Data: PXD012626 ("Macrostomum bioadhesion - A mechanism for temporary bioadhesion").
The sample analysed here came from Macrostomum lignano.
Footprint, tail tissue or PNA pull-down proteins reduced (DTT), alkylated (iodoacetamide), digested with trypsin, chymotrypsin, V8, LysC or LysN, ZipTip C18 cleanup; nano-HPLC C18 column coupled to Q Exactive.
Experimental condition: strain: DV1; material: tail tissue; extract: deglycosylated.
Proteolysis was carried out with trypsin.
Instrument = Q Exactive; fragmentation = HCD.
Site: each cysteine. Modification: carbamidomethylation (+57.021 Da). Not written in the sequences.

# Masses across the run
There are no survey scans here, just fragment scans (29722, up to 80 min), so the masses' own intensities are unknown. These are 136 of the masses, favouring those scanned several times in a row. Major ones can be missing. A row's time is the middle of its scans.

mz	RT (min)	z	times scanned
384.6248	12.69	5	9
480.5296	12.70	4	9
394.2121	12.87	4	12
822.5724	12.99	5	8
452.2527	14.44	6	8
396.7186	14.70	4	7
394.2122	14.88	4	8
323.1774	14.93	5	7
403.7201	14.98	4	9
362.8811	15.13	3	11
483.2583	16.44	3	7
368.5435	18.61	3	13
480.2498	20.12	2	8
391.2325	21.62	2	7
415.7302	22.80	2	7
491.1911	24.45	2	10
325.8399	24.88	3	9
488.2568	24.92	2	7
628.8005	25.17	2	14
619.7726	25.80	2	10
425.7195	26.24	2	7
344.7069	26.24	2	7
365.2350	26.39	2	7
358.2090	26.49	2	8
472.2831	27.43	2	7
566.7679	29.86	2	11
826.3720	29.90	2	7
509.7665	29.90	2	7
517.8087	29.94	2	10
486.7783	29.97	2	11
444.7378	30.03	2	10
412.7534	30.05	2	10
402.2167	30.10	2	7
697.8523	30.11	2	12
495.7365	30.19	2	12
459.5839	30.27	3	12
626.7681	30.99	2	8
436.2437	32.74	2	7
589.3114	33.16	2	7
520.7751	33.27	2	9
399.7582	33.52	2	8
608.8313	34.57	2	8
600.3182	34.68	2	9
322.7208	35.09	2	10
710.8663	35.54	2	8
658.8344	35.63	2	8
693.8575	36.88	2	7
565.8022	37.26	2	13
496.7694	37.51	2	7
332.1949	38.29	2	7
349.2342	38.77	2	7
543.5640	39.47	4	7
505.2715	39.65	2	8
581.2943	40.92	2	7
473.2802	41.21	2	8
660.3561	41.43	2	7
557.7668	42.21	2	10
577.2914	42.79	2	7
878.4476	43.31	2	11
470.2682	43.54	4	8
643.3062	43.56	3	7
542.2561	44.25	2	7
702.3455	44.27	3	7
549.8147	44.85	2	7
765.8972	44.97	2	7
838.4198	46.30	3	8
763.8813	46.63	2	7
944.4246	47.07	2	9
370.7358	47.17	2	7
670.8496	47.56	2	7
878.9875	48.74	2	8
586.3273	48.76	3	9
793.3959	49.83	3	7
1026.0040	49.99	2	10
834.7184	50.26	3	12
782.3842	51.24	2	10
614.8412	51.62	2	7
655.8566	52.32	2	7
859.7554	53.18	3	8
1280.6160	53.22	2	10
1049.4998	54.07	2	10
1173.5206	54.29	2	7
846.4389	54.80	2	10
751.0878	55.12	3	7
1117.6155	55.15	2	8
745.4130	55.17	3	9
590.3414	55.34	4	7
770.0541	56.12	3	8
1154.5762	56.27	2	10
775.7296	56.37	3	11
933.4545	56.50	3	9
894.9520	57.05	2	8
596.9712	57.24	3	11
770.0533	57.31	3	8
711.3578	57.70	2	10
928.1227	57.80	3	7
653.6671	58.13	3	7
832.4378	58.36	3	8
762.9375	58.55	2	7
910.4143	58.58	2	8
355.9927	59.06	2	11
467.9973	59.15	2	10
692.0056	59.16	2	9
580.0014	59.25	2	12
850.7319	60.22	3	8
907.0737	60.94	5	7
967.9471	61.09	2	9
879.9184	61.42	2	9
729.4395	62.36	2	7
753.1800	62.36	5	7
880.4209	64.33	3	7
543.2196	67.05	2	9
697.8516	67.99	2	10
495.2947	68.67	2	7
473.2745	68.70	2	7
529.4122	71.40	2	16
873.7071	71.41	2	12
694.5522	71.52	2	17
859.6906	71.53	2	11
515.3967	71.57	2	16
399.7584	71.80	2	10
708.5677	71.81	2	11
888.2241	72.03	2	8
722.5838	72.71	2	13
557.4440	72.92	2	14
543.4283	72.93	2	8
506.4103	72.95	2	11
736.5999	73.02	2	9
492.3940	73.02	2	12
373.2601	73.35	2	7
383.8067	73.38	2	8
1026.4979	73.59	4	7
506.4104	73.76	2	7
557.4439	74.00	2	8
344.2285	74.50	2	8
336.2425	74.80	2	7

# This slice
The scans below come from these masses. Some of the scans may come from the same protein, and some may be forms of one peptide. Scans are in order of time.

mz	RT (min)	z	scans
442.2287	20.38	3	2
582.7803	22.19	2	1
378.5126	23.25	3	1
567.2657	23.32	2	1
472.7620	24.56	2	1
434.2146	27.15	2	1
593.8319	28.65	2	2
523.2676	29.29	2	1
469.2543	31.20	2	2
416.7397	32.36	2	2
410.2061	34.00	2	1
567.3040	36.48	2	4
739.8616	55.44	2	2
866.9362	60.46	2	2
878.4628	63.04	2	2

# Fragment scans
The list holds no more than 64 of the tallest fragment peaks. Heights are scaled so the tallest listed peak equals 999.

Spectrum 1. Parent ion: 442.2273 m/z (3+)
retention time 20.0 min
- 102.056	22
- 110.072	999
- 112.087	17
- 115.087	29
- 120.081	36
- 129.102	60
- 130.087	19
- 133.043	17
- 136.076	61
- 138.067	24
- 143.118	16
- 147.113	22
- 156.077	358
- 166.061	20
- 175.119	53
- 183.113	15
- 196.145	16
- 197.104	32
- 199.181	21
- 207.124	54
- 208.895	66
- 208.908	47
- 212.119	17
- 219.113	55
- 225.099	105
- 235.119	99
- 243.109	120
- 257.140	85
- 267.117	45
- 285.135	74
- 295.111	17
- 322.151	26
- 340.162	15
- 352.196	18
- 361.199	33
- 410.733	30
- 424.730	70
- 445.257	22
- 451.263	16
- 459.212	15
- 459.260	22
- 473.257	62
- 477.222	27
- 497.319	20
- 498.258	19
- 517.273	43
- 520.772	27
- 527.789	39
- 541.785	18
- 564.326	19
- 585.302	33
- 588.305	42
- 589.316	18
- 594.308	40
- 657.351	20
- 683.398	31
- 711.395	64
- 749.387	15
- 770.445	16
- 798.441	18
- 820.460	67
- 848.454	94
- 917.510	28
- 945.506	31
Peaks accounted for:
156.077: y1
243.109: y2
477.222: y4
520.772: y10++
594.308: y11++
285.135: b2
498.258: b4
749.387: b7
848.454: b8
424.730: b8++
945.506: b9
473.257: b9++
541.785: b10++
585.302: b11++
138.067: y1-H2O
225.099: y2-H2O
459.212: y4-H2O
257.140: a2
820.460: a8
917.510: a9
207.124: internal-PH-CO
235.119: internal-PH
322.151: internal-PHS
361.199: internal-FGR
110.072: Imm-H
112.087: Imm-R-NH3
120.081: Imm-F
Peptide call: HFGRPPGVPHSH - 99%

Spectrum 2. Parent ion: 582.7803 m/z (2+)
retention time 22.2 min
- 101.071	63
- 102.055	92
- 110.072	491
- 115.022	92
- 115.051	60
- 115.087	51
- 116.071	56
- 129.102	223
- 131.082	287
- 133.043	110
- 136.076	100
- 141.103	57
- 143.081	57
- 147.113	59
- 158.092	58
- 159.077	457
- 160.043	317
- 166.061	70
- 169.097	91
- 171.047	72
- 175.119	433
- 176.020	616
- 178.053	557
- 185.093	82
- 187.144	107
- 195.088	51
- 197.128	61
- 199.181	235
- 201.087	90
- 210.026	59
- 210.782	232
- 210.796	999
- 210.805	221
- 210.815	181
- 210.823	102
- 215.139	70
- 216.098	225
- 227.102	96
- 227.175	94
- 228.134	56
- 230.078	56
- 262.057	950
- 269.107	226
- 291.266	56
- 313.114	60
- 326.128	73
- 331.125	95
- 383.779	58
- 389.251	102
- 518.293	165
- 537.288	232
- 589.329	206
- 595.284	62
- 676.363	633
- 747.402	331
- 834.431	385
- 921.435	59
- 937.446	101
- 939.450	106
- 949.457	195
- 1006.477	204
Peaks accounted for:
175.119: y1
389.251: y3
518.293: y4
589.329: y5
676.363: y6
747.402: y7
834.431: y8
949.457: y9
1006.477: y10
159.077: b2
216.098: b3
331.125: b4
158.092: y1-NH3
313.114: b4-H2O
131.082: a2
230.078: internal-GGD
102.055: Imm-E
Peptide call: TGGDSASAELTR - 99%

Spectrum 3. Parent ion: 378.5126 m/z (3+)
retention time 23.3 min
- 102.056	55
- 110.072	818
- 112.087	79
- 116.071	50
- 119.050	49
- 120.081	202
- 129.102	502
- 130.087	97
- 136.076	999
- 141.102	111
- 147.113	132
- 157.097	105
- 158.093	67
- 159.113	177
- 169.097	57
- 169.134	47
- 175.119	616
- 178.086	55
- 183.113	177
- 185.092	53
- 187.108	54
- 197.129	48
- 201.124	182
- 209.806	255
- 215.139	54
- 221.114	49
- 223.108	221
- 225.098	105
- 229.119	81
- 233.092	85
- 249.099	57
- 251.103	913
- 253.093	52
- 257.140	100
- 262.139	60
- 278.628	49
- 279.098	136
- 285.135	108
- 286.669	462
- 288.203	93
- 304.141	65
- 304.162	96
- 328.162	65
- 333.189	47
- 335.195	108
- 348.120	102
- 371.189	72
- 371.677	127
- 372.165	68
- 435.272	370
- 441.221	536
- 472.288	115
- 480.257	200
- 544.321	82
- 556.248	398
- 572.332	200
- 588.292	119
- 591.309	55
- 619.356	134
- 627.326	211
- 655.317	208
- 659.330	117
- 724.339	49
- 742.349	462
Peaks accounted for:
175.119: y1
304.162: y2
441.221: y3
221.114: y3++
556.248: y4
278.628: y4++
655.317: y5
328.162: y5++
742.349: y6
371.677: y6++
229.119: b2
158.093: y1-NH3
724.339: y6-H2O
201.124: a2
159.113: internal-SV-CO
169.097: internal-SV-H2O
187.108: internal-SV
223.108: internal-YS-CO
225.098: internal-DH-CO
233.092: internal-YS-H2O
251.103: internal-YS
253.093: internal-DH
279.098: internal-DY
102.056: Imm-E
110.072: Imm-H
112.087: Imm-R-NH3
136.076: Imm-Y
Peptide call: LDYSVDHER - 99%

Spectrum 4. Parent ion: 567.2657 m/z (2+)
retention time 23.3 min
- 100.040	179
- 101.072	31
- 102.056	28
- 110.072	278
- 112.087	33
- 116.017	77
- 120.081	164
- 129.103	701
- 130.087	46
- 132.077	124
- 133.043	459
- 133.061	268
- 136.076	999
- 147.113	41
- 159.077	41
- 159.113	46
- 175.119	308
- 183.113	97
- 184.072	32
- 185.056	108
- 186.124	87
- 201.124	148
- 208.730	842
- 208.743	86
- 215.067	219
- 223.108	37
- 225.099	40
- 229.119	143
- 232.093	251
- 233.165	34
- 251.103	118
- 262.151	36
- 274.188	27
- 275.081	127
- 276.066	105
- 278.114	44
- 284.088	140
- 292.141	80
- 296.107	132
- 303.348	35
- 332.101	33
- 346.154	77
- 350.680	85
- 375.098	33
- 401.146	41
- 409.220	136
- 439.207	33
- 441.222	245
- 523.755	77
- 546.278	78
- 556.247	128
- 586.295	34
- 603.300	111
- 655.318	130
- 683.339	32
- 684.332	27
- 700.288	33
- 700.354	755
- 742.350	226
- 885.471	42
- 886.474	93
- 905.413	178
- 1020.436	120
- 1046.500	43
Same neutral mass as scan 3, in a different charge state and at about the same time. Recurring here: that scan's b2, y1, y3, y4, y5 and y6.
Peaks accounted for:
175.119: y1
441.222: y3
556.247: y4
655.318: y5
742.350: y6
905.413: y7
1020.436: y8
229.119: b2
201.124: a2
102.056: Imm-E
110.072: Imm-H
112.087: Imm-R-NH3
136.076: Imm-Y
Peptide call: LDYSVDHER - 99%

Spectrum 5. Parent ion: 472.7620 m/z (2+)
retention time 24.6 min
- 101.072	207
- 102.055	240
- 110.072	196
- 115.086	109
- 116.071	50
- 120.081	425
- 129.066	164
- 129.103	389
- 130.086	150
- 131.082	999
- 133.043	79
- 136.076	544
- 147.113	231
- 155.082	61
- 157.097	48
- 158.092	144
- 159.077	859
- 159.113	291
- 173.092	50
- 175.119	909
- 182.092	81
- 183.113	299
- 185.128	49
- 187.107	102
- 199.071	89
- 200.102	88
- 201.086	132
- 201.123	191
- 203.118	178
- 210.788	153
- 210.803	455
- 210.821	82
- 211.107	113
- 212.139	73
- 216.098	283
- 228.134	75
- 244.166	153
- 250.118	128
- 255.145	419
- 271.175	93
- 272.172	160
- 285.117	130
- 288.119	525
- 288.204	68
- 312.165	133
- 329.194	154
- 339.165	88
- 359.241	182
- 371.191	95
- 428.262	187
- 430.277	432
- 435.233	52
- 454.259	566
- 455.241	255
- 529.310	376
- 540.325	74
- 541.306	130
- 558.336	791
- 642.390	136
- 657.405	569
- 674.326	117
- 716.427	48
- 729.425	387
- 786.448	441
Peaks accounted for:
175.119: y1
288.204: y2
359.241: y3
430.277: y4
558.336: y5
657.405: y6
786.448: y7
159.077: b2
288.119: b3
158.092: y1-NH3
271.175: y2-NH3
541.306: y5-NH3
131.082: a2
101.072: Imm-Q
102.055: Imm-E
Peptide call: SAEVQAALR - 99%

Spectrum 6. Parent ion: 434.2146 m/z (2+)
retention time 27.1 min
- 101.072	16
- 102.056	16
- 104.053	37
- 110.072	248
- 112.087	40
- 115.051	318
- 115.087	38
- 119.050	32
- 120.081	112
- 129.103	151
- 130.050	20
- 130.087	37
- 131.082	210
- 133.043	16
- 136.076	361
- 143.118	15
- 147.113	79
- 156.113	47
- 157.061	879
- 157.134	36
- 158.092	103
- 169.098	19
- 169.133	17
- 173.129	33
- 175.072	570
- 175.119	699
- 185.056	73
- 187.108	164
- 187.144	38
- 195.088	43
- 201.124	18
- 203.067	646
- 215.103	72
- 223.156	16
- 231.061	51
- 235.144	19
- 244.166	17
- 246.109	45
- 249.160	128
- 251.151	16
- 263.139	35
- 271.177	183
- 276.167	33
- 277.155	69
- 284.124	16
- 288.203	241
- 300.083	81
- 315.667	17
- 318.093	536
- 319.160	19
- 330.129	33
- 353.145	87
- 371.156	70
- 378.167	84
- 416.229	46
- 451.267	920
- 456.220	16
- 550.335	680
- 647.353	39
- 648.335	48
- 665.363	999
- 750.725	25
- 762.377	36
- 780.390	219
Peaks accounted for:
175.119: y1
288.203: y2
451.267: y3
550.335: y4
665.363: y5
780.390: y6
203.067: b2
318.093: b3
158.092: y1-NH3
271.177: y2-NH3
647.353: y5-H2O
648.335: y5-NH3
762.377: y6-H2O
185.056: b2-H2O
300.083: b3-H2O
175.072: a2
187.108: internal-DV-CO
215.103: internal-DV
231.061: internal-DD
235.144: internal-VY-CO
249.160: internal-YL-CO
263.139: internal-VY
277.155: internal-YL
330.129: internal-DDV
378.167: internal-DVY
112.087: Imm-R-NH3
136.076: Imm-Y
Peptide call: SDDVYLR - 99%

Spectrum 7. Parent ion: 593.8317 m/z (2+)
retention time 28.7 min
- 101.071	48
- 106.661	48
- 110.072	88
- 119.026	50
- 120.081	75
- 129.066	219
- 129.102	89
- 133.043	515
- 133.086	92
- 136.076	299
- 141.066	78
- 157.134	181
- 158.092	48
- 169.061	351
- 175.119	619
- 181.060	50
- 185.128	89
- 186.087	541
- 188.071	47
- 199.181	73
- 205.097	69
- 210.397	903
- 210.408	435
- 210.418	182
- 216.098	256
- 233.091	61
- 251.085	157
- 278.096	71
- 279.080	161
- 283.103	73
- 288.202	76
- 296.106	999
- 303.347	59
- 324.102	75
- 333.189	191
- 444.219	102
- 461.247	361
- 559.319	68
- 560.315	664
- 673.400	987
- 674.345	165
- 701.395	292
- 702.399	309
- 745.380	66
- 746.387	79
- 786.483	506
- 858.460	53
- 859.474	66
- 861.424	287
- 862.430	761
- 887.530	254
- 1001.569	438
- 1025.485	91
Peaks accounted for:
175.119: y1
333.189: y3
461.247: y4
560.315: y5
673.400: y6
786.483: y7
887.530: y8
1001.569: y9
186.087: b2
444.219: y4-NH3
169.061: b2-NH3
283.103: b3-NH3
158.092: a2
101.071: Imm-Q
Peptide call: GQNTLLVQGTR - 99%

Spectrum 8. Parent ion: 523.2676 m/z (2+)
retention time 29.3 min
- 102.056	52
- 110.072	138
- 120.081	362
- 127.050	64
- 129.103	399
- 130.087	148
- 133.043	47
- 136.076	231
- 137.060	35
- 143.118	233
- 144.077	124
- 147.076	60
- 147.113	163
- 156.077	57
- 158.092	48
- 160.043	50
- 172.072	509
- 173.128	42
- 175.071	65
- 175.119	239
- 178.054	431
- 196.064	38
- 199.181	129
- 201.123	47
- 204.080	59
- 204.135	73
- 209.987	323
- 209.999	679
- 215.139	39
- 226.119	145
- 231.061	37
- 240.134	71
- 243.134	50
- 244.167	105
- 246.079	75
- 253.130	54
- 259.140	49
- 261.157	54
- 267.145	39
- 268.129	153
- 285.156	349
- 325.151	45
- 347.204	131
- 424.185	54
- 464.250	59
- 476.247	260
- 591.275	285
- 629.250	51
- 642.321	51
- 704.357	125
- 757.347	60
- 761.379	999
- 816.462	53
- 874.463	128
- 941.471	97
Peaks accounted for:
175.119: y1
347.204: y3
476.247: y4
591.275: y5
704.357: y6
761.379: y7
874.463: y8
172.072: b2
285.156: b3
158.092: y1-NH3
259.140: y2-NH3
267.145: b3-H2O
268.129: b3-NH3
325.151: b4-NH3
144.077: a2
102.056: Imm-E
Peptide call: NGLGLDEATR - 99%

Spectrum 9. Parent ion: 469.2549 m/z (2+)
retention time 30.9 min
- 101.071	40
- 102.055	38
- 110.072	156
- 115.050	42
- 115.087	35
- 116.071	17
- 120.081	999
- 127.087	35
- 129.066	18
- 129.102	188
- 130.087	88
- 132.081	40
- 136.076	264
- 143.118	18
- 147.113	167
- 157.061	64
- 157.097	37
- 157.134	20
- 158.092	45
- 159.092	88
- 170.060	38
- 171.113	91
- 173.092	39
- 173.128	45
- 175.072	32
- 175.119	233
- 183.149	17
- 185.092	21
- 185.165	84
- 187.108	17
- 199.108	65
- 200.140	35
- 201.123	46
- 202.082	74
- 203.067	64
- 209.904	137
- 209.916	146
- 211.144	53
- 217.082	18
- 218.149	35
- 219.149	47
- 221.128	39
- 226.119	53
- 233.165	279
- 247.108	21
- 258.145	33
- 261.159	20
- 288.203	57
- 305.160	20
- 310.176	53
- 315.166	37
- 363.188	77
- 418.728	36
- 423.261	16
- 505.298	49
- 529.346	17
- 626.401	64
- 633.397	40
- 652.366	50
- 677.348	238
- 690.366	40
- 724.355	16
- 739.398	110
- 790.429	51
Peaks accounted for:
147.113: y1
363.188: y3
677.348: y6
790.429: y7
261.159: b2
129.102: y1-H2O
130.087: y1-NH3
258.145: y2-H2O
233.165: a2
315.166: internal-LSN
102.055: Imm-E
120.081: Imm-F
Peptide call: FLSNLSEK - 95%

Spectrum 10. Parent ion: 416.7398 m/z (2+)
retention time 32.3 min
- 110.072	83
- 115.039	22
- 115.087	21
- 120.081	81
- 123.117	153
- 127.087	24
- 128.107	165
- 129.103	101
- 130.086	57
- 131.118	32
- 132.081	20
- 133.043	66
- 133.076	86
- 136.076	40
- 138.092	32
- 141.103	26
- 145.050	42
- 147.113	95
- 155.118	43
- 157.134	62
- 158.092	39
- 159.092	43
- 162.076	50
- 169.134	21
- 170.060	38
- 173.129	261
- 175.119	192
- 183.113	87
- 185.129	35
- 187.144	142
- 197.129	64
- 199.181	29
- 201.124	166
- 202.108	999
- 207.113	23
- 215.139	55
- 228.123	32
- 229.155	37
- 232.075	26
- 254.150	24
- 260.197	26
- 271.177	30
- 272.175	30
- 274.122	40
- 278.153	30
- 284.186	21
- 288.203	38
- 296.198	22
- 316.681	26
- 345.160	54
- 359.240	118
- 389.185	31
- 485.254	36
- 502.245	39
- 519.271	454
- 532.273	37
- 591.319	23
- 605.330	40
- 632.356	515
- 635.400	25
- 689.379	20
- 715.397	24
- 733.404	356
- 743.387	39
Peaks accounted for:
175.119: y1
288.203: y2
359.240: y3
519.271: y4
632.356: y5
316.681: y5++
733.404: y6
201.124: b2
158.092: y1-NH3
271.177: y2-NH3
502.245: y4-NH3
715.397: y6-H2O
183.113: b2-H2O
296.198: b3-H2O
173.129: a2
157.134: internal-AL-CO
185.129: internal-AL
187.144: internal-TL-CO
197.129: internal-TL-H2O
215.139: internal-TL
232.075: internal-CA
274.122: internal-LC
345.160: internal-LCA
133.043: Imm-C(cam)
Peptide call: VTLCALR - 98%

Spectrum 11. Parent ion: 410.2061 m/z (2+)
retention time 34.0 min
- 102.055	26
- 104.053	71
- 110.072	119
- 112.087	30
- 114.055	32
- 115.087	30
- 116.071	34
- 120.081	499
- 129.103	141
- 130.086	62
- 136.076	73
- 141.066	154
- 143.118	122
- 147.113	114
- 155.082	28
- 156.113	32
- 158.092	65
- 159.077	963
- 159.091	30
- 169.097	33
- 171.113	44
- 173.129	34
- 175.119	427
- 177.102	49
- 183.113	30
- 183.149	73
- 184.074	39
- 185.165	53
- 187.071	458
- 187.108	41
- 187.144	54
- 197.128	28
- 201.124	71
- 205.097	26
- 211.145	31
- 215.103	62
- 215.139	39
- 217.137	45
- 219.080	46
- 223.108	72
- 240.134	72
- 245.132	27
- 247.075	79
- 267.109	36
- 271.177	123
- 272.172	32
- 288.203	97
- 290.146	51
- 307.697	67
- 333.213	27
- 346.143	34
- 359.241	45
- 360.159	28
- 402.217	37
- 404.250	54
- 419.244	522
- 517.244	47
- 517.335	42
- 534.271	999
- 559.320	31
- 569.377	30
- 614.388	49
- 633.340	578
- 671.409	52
Peaks accounted for:
175.119: y1
288.203: y2
419.244: y3
534.271: y4
633.340: y5
187.071: b2
158.092: y1-NH3
271.177: y2-NH3
402.217: y3-NH3
517.244: y4-NH3
159.077: a2
143.118: internal-AV-CO
171.113: internal-AV
187.108: internal-VD-CO
215.103: internal-VD
217.137: internal-ML-CO
219.080: internal-DM-CO
245.132: internal-ML
247.075: internal-DM
346.143: internal-VDM
360.159: internal-DML
104.053: Imm-M
112.087: Imm-R-NH3
Peptide call: DAVDMLR - 99%

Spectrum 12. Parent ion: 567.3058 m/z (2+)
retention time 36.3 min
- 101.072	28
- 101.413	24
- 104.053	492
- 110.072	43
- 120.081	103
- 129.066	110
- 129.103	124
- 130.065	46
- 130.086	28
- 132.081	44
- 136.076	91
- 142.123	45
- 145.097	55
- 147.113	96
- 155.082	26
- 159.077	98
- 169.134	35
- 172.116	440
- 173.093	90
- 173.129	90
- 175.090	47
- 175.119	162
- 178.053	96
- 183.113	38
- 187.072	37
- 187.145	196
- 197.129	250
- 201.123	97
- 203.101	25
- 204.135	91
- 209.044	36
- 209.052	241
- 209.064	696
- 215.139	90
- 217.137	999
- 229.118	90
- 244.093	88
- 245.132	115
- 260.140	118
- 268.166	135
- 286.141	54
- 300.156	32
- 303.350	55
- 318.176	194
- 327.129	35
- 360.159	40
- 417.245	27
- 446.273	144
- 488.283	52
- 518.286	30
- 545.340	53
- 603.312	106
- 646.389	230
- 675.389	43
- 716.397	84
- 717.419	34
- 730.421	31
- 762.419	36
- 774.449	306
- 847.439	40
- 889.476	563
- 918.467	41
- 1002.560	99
Peaks accounted for:
147.113: y1
204.135: y2
318.176: y3
417.245: y4
488.283: y5
603.312: y6
716.397: y7
847.439: y8
918.467: y9
215.139: b2
129.103: y1-H2O
130.086: y1-NH3
197.129: b2-H2O
268.166: b3-H2O
187.145: a2
286.141: internal-DAV
300.156: internal-LDA
360.159: internal-MLD
104.053: Imm-M
Peptide call: LTAMLDAVNGK picked at isotope +1 - 99%

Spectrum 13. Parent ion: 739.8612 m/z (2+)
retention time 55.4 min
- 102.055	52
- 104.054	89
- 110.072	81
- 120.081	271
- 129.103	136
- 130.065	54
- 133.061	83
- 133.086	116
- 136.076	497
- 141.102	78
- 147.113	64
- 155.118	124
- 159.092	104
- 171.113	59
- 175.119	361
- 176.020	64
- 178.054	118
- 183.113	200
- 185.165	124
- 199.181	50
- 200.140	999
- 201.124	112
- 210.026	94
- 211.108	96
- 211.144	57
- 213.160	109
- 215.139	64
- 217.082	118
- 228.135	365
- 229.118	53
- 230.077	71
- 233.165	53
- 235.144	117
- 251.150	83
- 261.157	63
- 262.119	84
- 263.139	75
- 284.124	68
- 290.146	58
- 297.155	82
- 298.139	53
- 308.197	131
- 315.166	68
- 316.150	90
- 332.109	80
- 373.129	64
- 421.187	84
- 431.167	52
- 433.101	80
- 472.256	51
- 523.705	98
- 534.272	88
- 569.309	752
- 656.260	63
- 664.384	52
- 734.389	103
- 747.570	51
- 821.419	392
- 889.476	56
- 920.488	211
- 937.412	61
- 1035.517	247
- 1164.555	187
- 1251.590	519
Peaks accounted for:
175.119: y1
290.146: y2
421.187: y3
534.272: y4
734.389: y6
821.419: y7
920.488: y8
1035.517: y9
1164.555: y10
1251.590: y11
228.135: b2
315.166: b3
211.108: b2-NH3
297.155: b3-H2O
298.139: b3-NH3
200.140: a2
183.113: internal-LS-H2O
201.124: internal-LS
217.082: internal-SE
332.109: internal-SED
102.055: Imm-E
104.054: Imm-M
Peptide call: NLSEDVSSLLMDR - 99%

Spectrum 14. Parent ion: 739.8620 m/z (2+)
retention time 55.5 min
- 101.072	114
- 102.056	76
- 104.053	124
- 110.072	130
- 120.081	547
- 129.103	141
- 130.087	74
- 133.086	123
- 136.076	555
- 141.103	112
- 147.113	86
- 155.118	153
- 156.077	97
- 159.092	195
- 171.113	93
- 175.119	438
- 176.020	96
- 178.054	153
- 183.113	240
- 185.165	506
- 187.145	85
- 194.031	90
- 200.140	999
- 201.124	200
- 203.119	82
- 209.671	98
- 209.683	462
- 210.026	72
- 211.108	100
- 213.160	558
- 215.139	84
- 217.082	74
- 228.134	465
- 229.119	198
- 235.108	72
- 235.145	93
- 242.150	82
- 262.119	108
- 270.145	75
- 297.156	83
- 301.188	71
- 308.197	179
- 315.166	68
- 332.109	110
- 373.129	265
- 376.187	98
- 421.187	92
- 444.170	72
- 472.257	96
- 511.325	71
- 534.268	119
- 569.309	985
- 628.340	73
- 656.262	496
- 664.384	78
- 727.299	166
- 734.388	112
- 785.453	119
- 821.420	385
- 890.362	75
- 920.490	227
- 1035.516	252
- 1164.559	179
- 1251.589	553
Same precursor as scan 13 and at about the same time. The peaks in common include that scan's y3, y4, y6, y7, y8, y9, y10 and y11.
Peaks accounted for:
175.119: y1
421.187: y3
534.268: y4
734.388: y6
821.420: y7
920.490: y8
1035.516: y9
1164.559: y10
1251.589: y11
228.134: b2
315.166: b3
211.108: b2-NH3
297.156: b3-H2O
200.140: a2
332.109: internal-SED
102.056: Imm-E
104.053: Imm-M
Peptide call: NLSEDVSSLLMDR - 99%

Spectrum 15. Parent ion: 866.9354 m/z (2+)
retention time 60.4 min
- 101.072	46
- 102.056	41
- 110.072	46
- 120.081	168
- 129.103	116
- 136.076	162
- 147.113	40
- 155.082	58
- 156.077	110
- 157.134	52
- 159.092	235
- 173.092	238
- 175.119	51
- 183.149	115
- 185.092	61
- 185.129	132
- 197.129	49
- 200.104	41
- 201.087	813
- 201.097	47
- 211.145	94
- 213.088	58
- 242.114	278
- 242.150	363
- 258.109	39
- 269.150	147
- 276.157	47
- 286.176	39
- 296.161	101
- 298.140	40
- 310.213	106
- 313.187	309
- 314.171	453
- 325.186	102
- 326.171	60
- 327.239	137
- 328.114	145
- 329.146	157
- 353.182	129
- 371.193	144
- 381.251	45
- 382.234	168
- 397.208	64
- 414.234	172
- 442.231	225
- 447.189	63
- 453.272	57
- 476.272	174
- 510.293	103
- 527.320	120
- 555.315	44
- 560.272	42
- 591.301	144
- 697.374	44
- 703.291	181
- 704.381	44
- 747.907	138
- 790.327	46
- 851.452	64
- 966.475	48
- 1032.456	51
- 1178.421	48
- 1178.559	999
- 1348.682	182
Peaks accounted for:
147.113: y1
276.157: y2
476.272: y4
591.301: y5
704.381: y6
851.452: y7
966.475: y8
1178.559: y10
201.087: b2
314.171: b3
442.231: b5
555.315: b6
129.103: y1-H2O
296.161: b3-H2O
173.092: a2
286.176: a3
414.234: a5
527.320: a6
157.134: internal-LA-CO
183.149: internal-LP-CO
185.092: internal-PD-CO
185.129: internal-LA
211.145: internal-LP
213.088: internal-PD
242.150: internal-LAG
326.171: internal-LPD
328.114: internal-PDD
371.193: internal-ELAG
703.291: internal-PDDFLD
102.056: Imm-E
120.081: Imm-F
Peptide call: AELAGLPDDFLDSLEK - 99%

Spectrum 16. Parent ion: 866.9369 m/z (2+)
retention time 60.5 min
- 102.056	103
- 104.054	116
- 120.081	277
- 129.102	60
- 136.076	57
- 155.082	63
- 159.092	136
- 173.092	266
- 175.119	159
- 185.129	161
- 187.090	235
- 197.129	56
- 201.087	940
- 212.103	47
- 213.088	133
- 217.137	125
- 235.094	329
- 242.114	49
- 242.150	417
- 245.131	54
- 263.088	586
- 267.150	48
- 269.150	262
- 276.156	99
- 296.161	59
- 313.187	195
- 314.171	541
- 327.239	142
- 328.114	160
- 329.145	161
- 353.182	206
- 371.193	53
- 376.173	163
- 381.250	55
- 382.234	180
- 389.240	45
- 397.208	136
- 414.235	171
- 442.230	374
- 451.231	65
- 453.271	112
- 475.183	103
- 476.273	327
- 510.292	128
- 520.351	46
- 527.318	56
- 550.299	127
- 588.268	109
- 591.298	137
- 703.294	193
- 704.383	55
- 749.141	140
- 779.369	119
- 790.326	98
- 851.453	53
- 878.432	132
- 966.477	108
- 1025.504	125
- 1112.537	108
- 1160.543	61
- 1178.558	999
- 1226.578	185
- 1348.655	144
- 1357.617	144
Same precursor as scan 15 and at about the same time. Shared peaks include that scan's b5, y2, y4, y5, y6, y7, y8 and y10.
Peaks accounted for:
276.156: y2
389.240: y3
476.273: y4
591.298: y5
704.383: y6
851.453: y7
966.477: y8
1178.558: y10
1348.655: y12
201.087: b2
314.171: b3
442.230: b5
129.102: y1-H2O
1160.543: y10-H2O
296.161: b3-H2O
173.092: a2
414.235: a5
242.150: internal-LAG
328.114: internal-PDD
371.193: internal-ELAG
475.183: internal-PDDF
588.268: internal-PDDFL
703.294: internal-PDDFLD
102.056: Imm-E
120.081: Imm-F
Peptide call: AELAGLPDDFLDSLEK - 99%
Probably co-isolated: MMIMNSFVNDVFER [z=2] - y1 175.119, b2 263.088, b3 376.173, y3 451.231, y4 550.299, y6 779.369, y7 878.432, y8 1025.504, y9 1112.537, y10 1226.578, y11 1357.617

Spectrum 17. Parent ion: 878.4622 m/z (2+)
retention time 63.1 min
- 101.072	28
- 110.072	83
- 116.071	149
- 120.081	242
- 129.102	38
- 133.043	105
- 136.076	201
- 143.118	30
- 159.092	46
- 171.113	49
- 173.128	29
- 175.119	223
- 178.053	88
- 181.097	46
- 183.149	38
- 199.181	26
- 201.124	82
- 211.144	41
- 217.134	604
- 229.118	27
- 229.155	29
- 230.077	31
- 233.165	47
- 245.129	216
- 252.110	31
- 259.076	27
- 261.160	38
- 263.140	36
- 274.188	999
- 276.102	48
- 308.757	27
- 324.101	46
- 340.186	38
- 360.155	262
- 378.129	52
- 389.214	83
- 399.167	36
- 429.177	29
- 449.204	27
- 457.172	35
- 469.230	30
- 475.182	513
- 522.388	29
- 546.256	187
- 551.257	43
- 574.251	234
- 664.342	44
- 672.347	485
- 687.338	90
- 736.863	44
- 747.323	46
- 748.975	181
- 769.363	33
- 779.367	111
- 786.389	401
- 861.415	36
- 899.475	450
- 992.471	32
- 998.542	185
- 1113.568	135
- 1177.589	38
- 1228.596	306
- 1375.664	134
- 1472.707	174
Peaks accounted for:
175.119: y1
274.188: y2
389.214: y3
672.347: y5
786.389: y6
899.475: y7
998.542: y8
1113.568: y9
1228.596: y10
1375.664: y11
1472.707: y12
736.863: y12++
171.113: b2
769.363: y6-NH3
143.118: a2
183.149: internal-IP-CO
211.144: internal-IP
217.134: internal-PF-CO
245.129: internal-PF
360.155: internal-PFD
378.129: internal-FDD
399.167: internal-PWD
475.182: internal-PFDD
574.251: internal-PFDDV
687.338: internal-PFDDVI
120.081: Imm-F
159.092: Imm-W
Peptide call: LGIPFDDVINPWDVR - 99%

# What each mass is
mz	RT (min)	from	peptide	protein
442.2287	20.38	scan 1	HFGRPPGVPHSH	Ribosomal_L18e/L15P domain-containing protein (A0A1I8I563)
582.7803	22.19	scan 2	TGGDSASAELTR	Peptidase_M3 domain-containing protein (A0A1I8IUL6)
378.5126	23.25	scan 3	LDYSVDHER	Peptidase_M3 domain-containing protein (A0A1I8IUL6)
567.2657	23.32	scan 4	LDYSVDHER	Peptidase_M3 domain-containing protein (A0A1I8IUL6)
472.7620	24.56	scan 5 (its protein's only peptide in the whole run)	SAEVQAALR	Uncharacterized protein (A0A267DW83) (rests on one peptide)
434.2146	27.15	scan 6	SDDVYLR	Ribosomal_L18e/L15P domain-containing protein (A0A1I8I563)
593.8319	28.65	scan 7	GQNTLLVQGTR	Ribosomal_L18e/L15P domain-containing protein (A0A1I8I563)
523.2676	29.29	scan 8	NGLGLDEATR	Peptidase_M3 domain-containing protein (A0A1I8IUL6)
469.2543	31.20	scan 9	FLSNLSEK	Peptidase_M3 domain-containing protein (A0A1I8IUL6)
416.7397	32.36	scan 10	VTLCALR	Ribosomal_L18e/L15P domain-containing protein (A0A1I8I563)
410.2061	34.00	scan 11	DAVDMLR	Peptidase_M3 domain-containing protein (A0A1I8IUL6)
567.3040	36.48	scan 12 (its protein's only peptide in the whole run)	LTAMLDAVNGK picked at isotope +1	Uncharacterized protein (A0A267DW83) (rests on one peptide)
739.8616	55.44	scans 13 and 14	NLSEDVSSLLMDR	Peptidase_M3 domain-containing protein (A0A1I8IUL6)
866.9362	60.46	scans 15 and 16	AELAGLPDDFLDSLEK	Peptidase_M3 domain-containing protein (A0A1I8IUL6)
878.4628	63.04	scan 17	LGIPFDDVINPWDVR	Peptidase_M3 domain-containing protein (A0A1I8IUL6)

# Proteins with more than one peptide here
- Scans 1, 6, 7 and 10: 4 peptides of Ribosomal_L18e/L15P domain-containing protein (A0A1I8I563). These scans cover residues 34-40, 112-118, 147-157 and 164-175 of its 1142 residues.
- Scans 2, 3, 4, 8, 9, 11, 13, 14, 15, 16 and 17: 8 peptides of Peptidase_M3 domain-containing protein (A0A1I8IUL6). These scans cover residues 155-166, 178-187, 207-235, 321-328, 351-365, 374-382 and 683-689 of its 707 residues.
- Scans 5 and 12: 2 peptides of Uncharacterized protein (BOX15_Mlig025766g1, A0A267DW83). These scans cover residues 151-161 and 396-404 of its 427 residues.